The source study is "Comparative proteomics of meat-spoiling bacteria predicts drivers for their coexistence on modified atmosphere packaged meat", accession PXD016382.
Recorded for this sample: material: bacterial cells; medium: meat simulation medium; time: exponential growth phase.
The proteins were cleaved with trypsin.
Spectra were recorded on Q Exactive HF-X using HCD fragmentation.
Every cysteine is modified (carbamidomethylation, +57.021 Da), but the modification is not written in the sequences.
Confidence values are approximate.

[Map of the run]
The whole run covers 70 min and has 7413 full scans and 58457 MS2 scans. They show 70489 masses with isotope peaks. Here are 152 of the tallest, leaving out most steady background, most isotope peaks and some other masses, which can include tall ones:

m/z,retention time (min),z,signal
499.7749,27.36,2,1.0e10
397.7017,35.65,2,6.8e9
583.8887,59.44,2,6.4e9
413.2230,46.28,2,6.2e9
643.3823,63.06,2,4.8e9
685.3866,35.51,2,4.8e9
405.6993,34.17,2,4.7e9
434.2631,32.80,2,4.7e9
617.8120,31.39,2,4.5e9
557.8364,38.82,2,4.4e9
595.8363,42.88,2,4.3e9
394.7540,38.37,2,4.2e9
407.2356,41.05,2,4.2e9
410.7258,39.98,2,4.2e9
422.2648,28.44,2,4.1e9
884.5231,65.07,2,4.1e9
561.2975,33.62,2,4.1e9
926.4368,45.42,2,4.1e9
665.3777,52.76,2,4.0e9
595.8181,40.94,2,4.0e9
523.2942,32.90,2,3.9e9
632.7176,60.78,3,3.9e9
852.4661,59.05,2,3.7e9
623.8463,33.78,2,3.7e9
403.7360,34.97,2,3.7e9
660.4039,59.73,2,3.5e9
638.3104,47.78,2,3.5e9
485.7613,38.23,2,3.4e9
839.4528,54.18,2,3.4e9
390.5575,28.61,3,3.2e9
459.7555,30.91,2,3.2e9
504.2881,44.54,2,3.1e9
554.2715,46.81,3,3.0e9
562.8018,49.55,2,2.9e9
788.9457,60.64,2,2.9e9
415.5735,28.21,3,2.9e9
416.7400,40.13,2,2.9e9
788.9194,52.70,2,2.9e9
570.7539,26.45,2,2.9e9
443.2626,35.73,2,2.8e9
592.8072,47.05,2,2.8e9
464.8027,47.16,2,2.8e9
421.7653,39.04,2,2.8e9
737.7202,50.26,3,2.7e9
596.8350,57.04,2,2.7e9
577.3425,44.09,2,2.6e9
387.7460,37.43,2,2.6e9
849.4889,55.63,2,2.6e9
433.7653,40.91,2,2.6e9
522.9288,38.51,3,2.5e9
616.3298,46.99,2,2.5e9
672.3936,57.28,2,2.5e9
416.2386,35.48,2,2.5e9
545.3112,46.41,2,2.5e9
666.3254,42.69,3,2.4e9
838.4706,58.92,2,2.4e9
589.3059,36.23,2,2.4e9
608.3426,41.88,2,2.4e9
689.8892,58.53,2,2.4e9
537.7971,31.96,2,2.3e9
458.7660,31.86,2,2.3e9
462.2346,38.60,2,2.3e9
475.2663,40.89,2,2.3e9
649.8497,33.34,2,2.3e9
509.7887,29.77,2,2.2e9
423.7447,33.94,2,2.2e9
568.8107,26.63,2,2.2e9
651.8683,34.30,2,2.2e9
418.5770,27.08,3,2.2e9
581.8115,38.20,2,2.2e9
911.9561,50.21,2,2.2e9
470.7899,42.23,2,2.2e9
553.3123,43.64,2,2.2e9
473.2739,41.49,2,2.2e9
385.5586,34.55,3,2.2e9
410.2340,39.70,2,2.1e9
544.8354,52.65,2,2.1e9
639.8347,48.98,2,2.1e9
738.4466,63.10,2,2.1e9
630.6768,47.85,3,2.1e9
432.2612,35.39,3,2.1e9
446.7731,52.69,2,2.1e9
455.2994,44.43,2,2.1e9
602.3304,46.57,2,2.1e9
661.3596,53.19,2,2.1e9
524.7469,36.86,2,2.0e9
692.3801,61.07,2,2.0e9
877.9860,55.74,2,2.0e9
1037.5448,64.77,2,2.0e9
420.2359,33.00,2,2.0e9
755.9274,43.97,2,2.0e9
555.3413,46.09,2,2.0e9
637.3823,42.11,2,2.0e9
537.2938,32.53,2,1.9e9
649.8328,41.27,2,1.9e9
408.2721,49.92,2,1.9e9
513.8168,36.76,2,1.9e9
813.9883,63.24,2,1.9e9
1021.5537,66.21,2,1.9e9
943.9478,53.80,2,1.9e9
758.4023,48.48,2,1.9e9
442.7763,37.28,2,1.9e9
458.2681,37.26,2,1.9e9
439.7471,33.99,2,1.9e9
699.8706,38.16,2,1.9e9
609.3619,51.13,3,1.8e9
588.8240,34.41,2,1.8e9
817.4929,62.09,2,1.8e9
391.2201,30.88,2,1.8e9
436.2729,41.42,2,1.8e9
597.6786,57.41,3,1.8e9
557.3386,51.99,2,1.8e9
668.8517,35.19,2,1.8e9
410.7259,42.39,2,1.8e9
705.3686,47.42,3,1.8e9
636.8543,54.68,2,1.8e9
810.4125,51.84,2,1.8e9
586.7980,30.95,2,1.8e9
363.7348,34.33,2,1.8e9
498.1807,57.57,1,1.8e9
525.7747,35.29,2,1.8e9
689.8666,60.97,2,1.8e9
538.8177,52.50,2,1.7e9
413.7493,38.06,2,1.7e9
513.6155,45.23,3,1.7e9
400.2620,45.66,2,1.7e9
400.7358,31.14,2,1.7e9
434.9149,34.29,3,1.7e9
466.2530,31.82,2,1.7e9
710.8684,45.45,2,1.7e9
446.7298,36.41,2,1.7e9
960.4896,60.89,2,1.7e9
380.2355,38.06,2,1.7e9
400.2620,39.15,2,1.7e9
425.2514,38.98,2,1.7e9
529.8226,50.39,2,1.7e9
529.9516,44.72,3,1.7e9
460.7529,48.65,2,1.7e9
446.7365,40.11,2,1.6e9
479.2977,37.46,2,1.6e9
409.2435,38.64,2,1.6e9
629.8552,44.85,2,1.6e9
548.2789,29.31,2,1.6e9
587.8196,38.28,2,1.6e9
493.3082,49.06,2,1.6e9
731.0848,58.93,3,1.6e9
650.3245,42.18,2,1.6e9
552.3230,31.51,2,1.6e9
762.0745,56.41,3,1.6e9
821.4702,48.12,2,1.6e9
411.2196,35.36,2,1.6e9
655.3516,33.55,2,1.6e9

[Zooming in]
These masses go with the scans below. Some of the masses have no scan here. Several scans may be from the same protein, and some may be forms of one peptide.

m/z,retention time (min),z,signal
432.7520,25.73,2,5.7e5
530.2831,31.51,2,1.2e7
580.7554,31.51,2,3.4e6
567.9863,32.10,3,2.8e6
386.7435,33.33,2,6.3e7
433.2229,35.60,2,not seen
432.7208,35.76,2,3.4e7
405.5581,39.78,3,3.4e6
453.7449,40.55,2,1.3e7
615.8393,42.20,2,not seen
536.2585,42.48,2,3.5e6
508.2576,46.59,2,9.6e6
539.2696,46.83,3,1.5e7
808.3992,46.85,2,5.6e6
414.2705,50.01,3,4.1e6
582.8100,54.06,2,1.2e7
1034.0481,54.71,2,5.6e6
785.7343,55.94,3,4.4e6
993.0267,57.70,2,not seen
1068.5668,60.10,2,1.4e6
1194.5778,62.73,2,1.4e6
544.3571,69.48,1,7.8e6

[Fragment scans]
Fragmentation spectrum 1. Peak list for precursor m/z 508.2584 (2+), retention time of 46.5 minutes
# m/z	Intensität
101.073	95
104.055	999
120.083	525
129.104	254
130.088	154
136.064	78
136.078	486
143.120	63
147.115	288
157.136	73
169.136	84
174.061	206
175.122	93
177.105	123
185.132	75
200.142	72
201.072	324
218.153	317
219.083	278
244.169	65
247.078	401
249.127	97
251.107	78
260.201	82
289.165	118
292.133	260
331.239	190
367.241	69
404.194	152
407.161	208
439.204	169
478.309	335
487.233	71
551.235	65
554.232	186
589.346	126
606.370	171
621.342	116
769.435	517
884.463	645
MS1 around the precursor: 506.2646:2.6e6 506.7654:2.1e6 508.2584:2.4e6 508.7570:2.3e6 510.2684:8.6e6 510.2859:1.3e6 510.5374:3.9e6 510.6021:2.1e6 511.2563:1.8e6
Best hit: MDYQFLAK
Probability correct: 0.99
Runners-up: -
Source protein: DnaD domain protein (BTBSAS_210005, A0A1D2KD25)
Explained peaks:
101.073  imm(Q)
104.055  imm(M)
120.083  imm(F)
129.104  y_1-H2O
130.088  y_1-NH3
136.078  imm(Y)
147.115  y_1
157.136  int(LA-CO)
185.132  int(LA)
200.142  y_2-H2O
218.153  y_2
219.083  a_2
247.078  b_2
292.133  int(YQ)
331.239  y_3
407.161  int(DYQ)
439.204  int(YQF)
478.309  y_4
554.232  int(DYQF)
589.346  y_5-NH3
606.370  y_5
769.435  y_6
884.463  y_7

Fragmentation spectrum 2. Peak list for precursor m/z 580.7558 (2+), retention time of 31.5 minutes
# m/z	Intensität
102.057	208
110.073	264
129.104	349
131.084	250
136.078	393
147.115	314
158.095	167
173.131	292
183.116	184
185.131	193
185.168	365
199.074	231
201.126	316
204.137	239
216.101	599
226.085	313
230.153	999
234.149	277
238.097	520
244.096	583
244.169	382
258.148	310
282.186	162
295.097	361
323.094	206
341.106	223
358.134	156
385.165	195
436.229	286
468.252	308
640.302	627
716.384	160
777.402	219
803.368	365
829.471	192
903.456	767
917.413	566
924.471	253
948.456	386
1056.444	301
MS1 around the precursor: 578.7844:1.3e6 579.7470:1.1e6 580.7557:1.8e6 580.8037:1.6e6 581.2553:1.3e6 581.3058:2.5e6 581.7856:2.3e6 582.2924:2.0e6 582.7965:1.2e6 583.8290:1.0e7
Best hit: NENYGDSFSK
Probability correct: 0.99
Runners-up: -
Source protein: Nucleotide modification associated domain-containing protein (BTBSAS_200035, A0A2X0QWD6)
Explained peaks:
102.057  imm(E)
129.104  y_1-H2O
136.078  imm(Y)
147.115  y_1
216.101  a_2
226.085  b_2-H2O
234.149  y_2
244.096  b_2
468.252  y_4
640.302  y_6
803.368  y_7
917.413  y_8

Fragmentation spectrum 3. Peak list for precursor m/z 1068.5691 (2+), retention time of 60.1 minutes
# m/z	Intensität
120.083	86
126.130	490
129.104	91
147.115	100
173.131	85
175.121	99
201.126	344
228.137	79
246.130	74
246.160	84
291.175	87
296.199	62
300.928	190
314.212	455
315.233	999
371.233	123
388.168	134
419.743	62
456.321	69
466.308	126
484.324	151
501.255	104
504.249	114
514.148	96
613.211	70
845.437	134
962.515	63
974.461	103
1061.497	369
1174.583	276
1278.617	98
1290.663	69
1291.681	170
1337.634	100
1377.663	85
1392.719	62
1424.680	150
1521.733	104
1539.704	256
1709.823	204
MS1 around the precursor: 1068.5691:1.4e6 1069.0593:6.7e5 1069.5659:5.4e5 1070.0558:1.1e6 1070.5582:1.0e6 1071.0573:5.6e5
Best hit: SLLIGIDSYLSENNIEEAR
Probability correct: 0.90
Runners-up: -
Source protein: GHKL domain-containing protein (CNY62_09155, A0A1D2LXI3)
Explained peaks:
173.131  a_2
175.121  y_1
201.126  b_2
228.137  int(NI)
246.160  y_2
296.199  b_3-H2O
314.212  b_3
456.321  a_5
466.308  b_5-H2O
484.324  b_5
504.249  y_4
845.437  y_7
962.515  b_9
974.461  y_8
1061.497  y_9
1174.583  y_10
1291.681  b_12
1337.634  y_11
1424.680  y_12
1539.704  y_13
1709.823  y_15

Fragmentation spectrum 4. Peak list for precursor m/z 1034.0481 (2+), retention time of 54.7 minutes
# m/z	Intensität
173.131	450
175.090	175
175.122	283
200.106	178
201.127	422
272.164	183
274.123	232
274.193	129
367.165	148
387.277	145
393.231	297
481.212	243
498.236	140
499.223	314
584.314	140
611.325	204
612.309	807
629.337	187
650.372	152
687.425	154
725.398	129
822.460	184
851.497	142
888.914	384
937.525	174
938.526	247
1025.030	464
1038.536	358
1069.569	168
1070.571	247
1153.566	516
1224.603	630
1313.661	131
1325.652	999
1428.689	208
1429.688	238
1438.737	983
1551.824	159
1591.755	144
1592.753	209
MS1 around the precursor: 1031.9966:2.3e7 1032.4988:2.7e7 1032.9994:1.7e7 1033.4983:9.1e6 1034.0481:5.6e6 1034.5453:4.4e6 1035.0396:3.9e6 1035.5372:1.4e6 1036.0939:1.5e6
Best hit: QATTNILTADSETASAVFAR
Probability correct: 0.90
Runners-up: -
Source protein: HIT family protein (hinT, A0A1D2KB85)
Explained peaks:
175.122  y_1
200.106  b_2
393.231  y_3
498.236  b_5-H2O
499.223  b_5-NH3
611.325  b_6-H2O
612.309  b_6-NH3
629.337  b_6
650.372  y_6
725.398  b_7-NH3
822.460  y_8
1025.030  prec-H2O²⁺
1038.536  y_10
1153.566  y_11
1224.603  y_12
1325.652  y_13
1438.737  y_14
1551.824  y_15

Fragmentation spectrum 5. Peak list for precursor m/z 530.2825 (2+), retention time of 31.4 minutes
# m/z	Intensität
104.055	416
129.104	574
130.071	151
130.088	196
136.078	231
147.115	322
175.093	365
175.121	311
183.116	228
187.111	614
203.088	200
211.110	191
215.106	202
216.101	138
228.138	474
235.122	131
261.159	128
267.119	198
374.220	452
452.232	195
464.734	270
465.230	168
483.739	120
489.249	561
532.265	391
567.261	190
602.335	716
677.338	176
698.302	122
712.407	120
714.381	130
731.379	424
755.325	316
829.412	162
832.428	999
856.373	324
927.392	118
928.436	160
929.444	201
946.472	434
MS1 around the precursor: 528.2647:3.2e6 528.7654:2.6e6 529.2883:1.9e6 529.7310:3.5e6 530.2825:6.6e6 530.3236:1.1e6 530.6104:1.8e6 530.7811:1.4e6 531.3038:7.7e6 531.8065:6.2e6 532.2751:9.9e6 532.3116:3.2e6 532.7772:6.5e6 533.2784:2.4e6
Best hit: INTEIDAQR
Probability correct: 0.99
Runners-up: -
Source protein: DnaD domain protein (BTBSAS_210005, A0A1D2KD25)
Explained peaks:
175.121  y_1
211.110  b_2-NH3
216.101  int(NT)
228.138  b_2
374.220  y_3
464.734  y_8-H2O²⁺
465.230  y_8-NH3²⁺
489.249  y_4
602.335  y_5
731.379  y_6
832.428  y_7
929.444  y_8-NH3
946.472  y_8

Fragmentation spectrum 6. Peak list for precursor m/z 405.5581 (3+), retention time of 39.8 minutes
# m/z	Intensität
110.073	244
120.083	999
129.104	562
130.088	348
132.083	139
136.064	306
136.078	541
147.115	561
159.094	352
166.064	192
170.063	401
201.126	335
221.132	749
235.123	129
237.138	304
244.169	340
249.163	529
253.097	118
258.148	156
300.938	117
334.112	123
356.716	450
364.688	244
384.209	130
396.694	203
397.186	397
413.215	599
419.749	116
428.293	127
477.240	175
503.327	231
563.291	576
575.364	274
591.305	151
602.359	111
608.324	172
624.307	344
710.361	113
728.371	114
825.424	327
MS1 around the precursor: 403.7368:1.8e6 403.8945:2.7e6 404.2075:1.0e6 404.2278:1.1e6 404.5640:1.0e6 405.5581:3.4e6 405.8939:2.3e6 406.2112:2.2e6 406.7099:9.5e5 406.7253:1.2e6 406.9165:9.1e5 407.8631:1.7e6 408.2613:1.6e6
Best hit: IYLPHSDLEK
Probability correct: 0.90
Runners-up: -
Source protein: Uncharacterized protein (BTBSAS_40113, A0A2X0R4P9)
Explained peaks:
110.073  imm(H)
129.104  y_1-H2O
130.088  y_1-NH3
136.078  imm(Y)
147.115  y_1
249.163  a_2
258.148  y_2-H2O
364.688  y_6²⁺
413.215  y_7²⁺
591.305  y_5
710.361  y_6-H2O
728.371  y_6
825.424  y_7

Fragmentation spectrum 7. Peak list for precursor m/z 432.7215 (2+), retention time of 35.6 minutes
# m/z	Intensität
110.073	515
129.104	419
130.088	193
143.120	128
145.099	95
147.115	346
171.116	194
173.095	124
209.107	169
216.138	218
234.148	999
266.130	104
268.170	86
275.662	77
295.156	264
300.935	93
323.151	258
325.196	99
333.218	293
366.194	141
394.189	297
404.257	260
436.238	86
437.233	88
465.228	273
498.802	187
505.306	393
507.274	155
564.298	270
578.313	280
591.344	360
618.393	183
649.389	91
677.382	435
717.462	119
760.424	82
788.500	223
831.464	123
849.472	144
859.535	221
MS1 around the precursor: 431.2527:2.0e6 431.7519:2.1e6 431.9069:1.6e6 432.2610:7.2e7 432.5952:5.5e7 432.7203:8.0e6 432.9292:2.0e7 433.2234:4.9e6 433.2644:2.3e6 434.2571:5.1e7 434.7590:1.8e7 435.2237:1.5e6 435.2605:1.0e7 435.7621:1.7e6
Best hit: NNDGFGLK
Probability correct: 0.35
Runners-up: other (0.65)
Source protein: HIT family protein (hinT, A0A1D2KB85), if the peptide is right
Explained peaks:
130.088  y_1-NH3
147.115  y_1

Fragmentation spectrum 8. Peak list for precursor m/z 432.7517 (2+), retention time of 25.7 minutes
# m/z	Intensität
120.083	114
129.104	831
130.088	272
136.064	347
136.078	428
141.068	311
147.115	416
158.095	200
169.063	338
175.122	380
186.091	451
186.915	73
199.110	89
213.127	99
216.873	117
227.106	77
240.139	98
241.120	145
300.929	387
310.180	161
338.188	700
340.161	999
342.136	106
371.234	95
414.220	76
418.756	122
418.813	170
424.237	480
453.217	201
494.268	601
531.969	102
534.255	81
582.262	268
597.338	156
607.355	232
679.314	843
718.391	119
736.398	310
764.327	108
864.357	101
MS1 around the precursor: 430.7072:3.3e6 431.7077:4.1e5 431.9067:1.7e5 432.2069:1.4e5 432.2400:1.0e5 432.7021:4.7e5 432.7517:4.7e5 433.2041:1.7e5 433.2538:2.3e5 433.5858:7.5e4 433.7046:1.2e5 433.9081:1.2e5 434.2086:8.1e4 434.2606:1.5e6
Best hit: KEIPSYK
Probability correct: 0.99
Runners-up: -
Source protein: HIT family protein (hinT, A0A1D2KB85)
Explained peaks:
129.104  y_1-H2O
130.088  y_1-NH3
136.078  imm(Y)
147.115  y_1
240.139  b_2-H2O
241.120  b_2-NH3
310.180  y_2
371.234  b_3
424.237  prec-NH3²⁺
494.268  y_4
607.355  y_5
718.391  b_6
736.398  y_6

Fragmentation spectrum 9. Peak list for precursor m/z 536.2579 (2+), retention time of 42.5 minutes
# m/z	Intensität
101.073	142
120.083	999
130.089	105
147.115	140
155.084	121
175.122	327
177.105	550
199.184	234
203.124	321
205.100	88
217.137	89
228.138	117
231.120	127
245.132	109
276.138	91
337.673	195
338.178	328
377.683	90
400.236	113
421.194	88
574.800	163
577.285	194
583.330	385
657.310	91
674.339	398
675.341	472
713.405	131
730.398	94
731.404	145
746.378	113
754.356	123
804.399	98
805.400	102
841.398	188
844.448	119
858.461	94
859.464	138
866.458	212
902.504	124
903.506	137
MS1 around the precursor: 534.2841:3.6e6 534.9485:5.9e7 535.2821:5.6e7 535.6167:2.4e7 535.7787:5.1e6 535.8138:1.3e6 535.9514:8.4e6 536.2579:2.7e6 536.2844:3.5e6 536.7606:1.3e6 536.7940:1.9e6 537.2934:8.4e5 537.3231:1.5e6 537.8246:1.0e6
Best hit: VMSYAMQNK
Probability correct: 0.90
Runners-up: -
Source protein: Penicillin-binding protein (KII88_04440, A0AB35FZD1, Leuconostoc gelidum)
Explained peaks:
101.073  imm(Q)
130.089  y_1-NH3
147.115  y_1
203.124  a_2
231.120  b_2
377.683  y_6²⁺
421.194  y_7²⁺
754.356  y_6
841.398  y_7
Further peaks fit a co-eluting peptide: TRPVEFQAPGVMDR (3+, m/z 534.95): y_1 175.122, y_5 577.285, b_5 583.330, y_6 674.339, b_6 730.398

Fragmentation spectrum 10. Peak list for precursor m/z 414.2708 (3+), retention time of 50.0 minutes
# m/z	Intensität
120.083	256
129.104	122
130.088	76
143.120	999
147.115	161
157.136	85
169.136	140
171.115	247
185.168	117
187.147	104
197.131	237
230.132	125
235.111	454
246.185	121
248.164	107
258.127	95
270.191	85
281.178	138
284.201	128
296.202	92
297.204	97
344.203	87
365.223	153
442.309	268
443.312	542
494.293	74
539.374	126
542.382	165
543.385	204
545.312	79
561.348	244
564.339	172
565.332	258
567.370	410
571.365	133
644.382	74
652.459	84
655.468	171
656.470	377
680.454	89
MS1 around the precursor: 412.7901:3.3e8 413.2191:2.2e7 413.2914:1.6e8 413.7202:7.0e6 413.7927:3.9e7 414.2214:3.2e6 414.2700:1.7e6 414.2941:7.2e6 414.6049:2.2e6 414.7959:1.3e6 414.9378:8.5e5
Best hit: ISRPLIPVFAK
Probability correct: 0.90
Runners-up: -
Source protein: phosphatidylserine decarboxylase (psd, A0A1D2LQ04)
Explained peaks:
120.083  imm(F)
129.104  y_1-H2O
130.088  y_1-NH3
147.115  y_1
281.178  y_5²⁺
365.223  y_3
539.374  a_5
561.348  y_5
567.370  b_5
652.459  a_6
680.454  b_6

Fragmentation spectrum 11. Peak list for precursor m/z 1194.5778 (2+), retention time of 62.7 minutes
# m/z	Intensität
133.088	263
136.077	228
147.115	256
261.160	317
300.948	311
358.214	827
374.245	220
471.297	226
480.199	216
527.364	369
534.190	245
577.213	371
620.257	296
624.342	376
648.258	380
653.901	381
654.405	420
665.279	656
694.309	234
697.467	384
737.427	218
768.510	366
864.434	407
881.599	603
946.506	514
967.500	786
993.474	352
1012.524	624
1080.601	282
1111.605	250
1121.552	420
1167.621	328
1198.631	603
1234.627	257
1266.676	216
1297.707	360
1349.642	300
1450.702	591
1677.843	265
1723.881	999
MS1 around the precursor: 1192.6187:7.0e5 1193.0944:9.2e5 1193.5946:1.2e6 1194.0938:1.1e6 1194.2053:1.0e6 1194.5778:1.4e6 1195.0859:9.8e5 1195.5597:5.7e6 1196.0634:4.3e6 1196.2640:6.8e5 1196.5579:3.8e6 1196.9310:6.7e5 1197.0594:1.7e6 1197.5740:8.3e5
Best hit: YGMQNAPDDVVSVSGMLSYLNK
Probability correct: 0.90
Runners-up: -
Source protein: Serine phosphatase controls the activity of the piezosome (Stressosome) (rsbU, A0A2X0QPA6)
Explained peaks:
136.077  imm(Y)
147.115  y_1
261.160  y_2
374.245  y_3
480.199  b_4
577.213  b_5-NH3
624.342  y_5
648.258  b_6-NH3
665.279  b_6
737.427  y_6
1012.524  y_9
1111.605  y_10
1198.631  y_11
1297.707  y_12
1723.881  y_16

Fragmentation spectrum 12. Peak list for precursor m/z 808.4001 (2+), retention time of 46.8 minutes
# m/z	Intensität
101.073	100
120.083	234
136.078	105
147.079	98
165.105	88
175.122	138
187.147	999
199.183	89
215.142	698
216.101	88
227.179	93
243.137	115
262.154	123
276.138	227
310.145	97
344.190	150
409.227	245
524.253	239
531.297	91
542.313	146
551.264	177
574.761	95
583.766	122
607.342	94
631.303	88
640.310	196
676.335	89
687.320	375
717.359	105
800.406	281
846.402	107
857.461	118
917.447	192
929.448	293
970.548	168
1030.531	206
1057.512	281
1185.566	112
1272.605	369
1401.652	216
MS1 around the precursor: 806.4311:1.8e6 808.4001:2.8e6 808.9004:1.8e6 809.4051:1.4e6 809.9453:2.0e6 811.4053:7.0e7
Best hit: TLESQQELYDFSR
Probability correct: 0.99
Runners-up: -
Source protein: GHKL domain-containing protein (CNY62_09155, A0A1D2LXI3)
Explained peaks:
101.073  imm(Q)
120.083  imm(F)
136.078  imm(Y)
175.122  y_1
187.147  a_2
215.142  b_2
216.101  int(SQ)
243.137  int(LE)
262.154  y_2
344.190  b_3
409.227  y_3
524.253  y_4
687.320  y_5
800.406  y_6
929.448  y_7
1057.512  y_8
1185.566  y_9
1272.605  y_10
1401.652  y_11

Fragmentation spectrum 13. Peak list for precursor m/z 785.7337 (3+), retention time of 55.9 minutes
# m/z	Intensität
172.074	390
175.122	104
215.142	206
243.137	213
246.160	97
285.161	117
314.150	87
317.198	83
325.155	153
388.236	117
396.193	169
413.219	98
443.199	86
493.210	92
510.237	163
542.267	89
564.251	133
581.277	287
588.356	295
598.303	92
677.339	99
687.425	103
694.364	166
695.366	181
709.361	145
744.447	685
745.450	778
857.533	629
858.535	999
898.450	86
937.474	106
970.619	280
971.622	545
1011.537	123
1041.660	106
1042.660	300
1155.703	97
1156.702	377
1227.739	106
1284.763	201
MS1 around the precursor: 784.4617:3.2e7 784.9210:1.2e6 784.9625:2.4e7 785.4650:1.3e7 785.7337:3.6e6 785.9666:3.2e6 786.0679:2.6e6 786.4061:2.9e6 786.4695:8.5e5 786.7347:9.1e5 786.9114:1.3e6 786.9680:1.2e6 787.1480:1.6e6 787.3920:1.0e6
Best hit: ELIYSFHELSAQDIADNVYK
Probability correct: 0.60
Runners-up: other (0.40)
Source protein: Serine phosphatase controls the activity of the piezosome (Stressosome) (rsbU, A0A2X0QPA6), if the peptide is right
Explained peaks:
215.142  a_2
243.137  b_2
510.237  b_8²⁺
709.361  y_6
937.474  y_8

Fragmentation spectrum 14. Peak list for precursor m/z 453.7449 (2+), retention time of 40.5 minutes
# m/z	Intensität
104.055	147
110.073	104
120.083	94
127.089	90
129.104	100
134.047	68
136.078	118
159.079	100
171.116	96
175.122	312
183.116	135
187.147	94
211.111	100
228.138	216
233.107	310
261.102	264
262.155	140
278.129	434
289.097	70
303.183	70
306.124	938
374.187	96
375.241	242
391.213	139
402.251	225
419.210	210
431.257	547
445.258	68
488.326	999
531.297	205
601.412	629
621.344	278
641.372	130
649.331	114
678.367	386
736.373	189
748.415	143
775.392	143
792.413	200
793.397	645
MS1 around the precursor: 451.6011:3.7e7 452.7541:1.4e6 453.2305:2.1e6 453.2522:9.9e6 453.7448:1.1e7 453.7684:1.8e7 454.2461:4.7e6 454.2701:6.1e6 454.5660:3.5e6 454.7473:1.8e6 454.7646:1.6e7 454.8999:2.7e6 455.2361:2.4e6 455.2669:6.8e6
Best hit: IGDGFIER
Probability correct: 0.99
Runners-up: -
Source protein: Serine phosphatase controls the activity of the piezosome (Stressosome) (rsbU, A0A2X0QPA6)
Explained peaks:
120.083  imm(F)
171.116  b_2
175.122  y_1
621.344  y_5
736.373  y_6
775.392  y_7-H2O
793.397  y_7

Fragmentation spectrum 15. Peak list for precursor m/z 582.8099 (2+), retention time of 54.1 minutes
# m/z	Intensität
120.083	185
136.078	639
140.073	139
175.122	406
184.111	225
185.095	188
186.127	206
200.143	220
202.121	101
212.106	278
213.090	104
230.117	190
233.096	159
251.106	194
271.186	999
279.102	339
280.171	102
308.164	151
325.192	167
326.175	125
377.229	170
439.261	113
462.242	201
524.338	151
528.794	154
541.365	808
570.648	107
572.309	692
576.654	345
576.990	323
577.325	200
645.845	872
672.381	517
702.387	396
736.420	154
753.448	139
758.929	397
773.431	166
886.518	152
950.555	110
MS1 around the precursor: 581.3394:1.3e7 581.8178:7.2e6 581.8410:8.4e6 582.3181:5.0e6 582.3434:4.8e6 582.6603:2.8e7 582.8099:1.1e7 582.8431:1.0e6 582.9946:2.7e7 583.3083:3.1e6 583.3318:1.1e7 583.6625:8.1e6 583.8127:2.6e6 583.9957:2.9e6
Best hit: YDLTPLWEK
Probability correct: 0.99
Runners-up: -
Source protein: DnaD domain protein (BTBSAS_210005, A0A1D2KD25)
Explained peaks:
136.078  imm(Y)
251.106  a_2
279.102  b_2
462.242  y_3
672.381  y_5
773.431  y_6
886.518  y_7

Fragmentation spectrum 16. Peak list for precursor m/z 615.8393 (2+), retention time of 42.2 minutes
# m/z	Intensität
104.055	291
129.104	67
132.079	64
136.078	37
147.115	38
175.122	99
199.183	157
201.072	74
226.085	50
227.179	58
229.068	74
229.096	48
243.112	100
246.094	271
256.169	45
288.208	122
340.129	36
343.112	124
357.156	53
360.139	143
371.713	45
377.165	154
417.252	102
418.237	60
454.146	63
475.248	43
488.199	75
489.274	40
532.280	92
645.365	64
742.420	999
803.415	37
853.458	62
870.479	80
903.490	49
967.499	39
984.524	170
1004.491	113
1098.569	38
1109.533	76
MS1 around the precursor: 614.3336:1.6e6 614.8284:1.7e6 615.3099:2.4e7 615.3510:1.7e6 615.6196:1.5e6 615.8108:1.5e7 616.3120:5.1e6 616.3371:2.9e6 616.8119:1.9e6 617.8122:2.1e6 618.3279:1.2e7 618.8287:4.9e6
Best hit: ILSNWQAN(+0.98)GVK
Probability correct: 0.70
Runners-up: other (0.30)
Source protein: DnaD domain protein (BTBSAS_210005, A0A1D2KD25), if the peptide is right
Explained peaks:
129.104  y_1-H2O
147.115  y_1
199.183  a_2
227.179  b_2
418.237  y_4
489.274  y_5
803.415  y_7
1004.491  y_9

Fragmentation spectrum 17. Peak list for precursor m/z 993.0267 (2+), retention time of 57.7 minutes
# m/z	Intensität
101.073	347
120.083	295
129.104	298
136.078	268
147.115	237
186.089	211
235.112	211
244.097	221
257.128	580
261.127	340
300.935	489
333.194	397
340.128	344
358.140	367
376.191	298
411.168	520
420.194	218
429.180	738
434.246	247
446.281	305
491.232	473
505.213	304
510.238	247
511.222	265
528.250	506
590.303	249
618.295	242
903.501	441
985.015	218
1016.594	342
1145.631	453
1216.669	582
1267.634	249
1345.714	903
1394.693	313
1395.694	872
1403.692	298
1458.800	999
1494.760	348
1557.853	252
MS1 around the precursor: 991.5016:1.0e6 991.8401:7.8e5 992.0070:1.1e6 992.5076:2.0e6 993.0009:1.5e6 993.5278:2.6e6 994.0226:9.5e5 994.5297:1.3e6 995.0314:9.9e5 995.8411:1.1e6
Best hit: no reliable match

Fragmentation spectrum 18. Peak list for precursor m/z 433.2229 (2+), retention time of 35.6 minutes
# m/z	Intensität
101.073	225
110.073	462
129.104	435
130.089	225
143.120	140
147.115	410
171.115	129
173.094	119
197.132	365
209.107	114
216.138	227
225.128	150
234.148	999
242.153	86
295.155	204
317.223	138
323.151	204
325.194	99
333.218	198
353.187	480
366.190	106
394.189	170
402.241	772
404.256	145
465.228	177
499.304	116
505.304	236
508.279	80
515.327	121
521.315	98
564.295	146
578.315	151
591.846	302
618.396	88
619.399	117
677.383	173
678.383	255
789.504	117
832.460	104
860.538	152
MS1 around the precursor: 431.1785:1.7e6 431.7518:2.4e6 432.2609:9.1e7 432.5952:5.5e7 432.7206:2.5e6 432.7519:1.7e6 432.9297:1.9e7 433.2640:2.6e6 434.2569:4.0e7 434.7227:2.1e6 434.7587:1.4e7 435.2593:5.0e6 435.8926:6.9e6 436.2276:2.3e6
Best hit: NNDGFGLK isolated at M+1
Probability correct: 0.45
Runners-up: other (0.55)
Source protein: HIT family protein (hinT, A0A1D2KB85), if the peptide is right
Explained peaks:
130.089  y_1-NH3
147.115  y_1
317.223  y_3
521.315  y_5

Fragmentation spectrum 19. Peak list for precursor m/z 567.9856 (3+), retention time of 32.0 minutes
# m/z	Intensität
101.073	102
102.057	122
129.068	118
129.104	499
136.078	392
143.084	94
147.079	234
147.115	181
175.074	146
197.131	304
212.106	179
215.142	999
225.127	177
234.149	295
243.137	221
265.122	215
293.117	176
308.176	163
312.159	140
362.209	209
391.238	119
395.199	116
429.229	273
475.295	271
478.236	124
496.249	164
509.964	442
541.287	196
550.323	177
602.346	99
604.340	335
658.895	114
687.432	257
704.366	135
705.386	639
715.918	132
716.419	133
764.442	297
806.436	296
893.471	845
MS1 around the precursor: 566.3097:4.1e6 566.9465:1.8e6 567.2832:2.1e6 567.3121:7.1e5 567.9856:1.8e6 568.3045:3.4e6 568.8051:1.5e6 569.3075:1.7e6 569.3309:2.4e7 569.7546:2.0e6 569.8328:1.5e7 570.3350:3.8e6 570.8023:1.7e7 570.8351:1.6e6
Best hit: SSPNLTSEAKPAKPFK
Probability correct: 0.90
Runners-up: -
Source protein: DnaD domain protein (BTBSAS_210005, A0A1D2KD25)
Explained peaks:
102.057  imm(E)
129.104  y_1-H2O
147.079  a_2
147.115  y_1
175.074  b_2
391.238  y_3
509.964  y_14³⁺
602.346  y_11²⁺
658.895  y_12²⁺
687.432  y_6
715.918  y_13²⁺
716.419  y_13²⁺+i
764.442  y_14²⁺

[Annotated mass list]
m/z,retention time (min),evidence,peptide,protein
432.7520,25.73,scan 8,KEIPSYK,hinT
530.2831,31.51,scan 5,INTEIDAQR,DnaD domain protein (A0A1D2KD25)
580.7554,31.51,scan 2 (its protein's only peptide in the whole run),NENYGDSFSK,Nucleotide modification associated domain-containing protein (A0A2X0QWD6) (rests on one peptide)
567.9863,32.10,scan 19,SSPNLTSEAKPAKPFK,DnaD domain protein (A0A1D2KD25)
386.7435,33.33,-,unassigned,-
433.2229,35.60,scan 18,NNDGFGLK isolated at M+1 (only a guess),"hinT, if the peptide is right"
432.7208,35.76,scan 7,NNDGFGLK (only a guess),"hinT, if the peptide is right"
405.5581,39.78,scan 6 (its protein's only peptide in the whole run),IYLPHSDLEK,Uncharacterized protein (A0A2X0R4P9) (rests on one peptide)
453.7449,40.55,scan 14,IGDGFIER,rsbU
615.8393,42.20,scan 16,ILSNWQAN(+0.98)GVK (uncertain),"DnaD domain protein (A0A1D2KD25), if the peptide is right"
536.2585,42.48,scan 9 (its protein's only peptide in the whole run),VMSYAMQNK,Penicillin-binding protein (A0AB35FZD1) (rests on one peptide)
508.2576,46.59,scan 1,MDYQFLAK,DnaD domain protein (A0A1D2KD25)
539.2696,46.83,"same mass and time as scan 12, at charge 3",TLESQQELYDFSR,GHKL domain-containing protein (A0A1D2LXI3)
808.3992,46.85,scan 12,TLESQQELYDFSR,GHKL domain-containing protein (A0A1D2LXI3)
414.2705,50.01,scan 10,ISRPLIPVFAK,psd
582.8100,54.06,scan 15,YDLTPLWEK,DnaD domain protein (A0A1D2KD25)
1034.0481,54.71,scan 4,QATTNILTADSETASAVFAR,hinT
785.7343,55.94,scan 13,ELIYSFHELSAQDIADNVYK (uncertain),"rsbU, if the peptide is right"
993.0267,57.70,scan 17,unassigned,-
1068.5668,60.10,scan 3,SLLIGIDSYLSENNIEEAR,GHKL domain-containing protein (A0A1D2LXI3)
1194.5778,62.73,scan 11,YGMQNAPDDVVSVSGMLSYLNK,rsbU
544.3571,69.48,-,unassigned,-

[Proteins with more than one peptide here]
- Scans 1, 5, 15 and 19: 4 peptides of DnaD domain protein (BTBSAS_210005, A0A1D2KD25). These scans cover residues 1-8, 83-91, 97-105 and 217-232 of its 244 residues. Scan 16 may belong here too.
- Scans 3 and 12: 2 peptides of GHKL domain-containing protein (CNY62_09155, A0A1D2LXI3). These scans cover residues 217-229 and 237-255 of its 421 residues.
- Scans 4 and 8: 2 peptides of HIT family protein (hinT, A0A1D2KB85). These scans cover residues 14-20 and 47-66 of its 144 residues. Scans 7 and 18 may belong here too.
- Scans 11 and 14: 2 peptides of Serine phosphatase controls the activity of the piezosome (Stressosome) (rsbU, A0A2X0QPA6). These scans cover residues 172-193 and 282-289 of its 336 residues. Scan 13 may belong here too.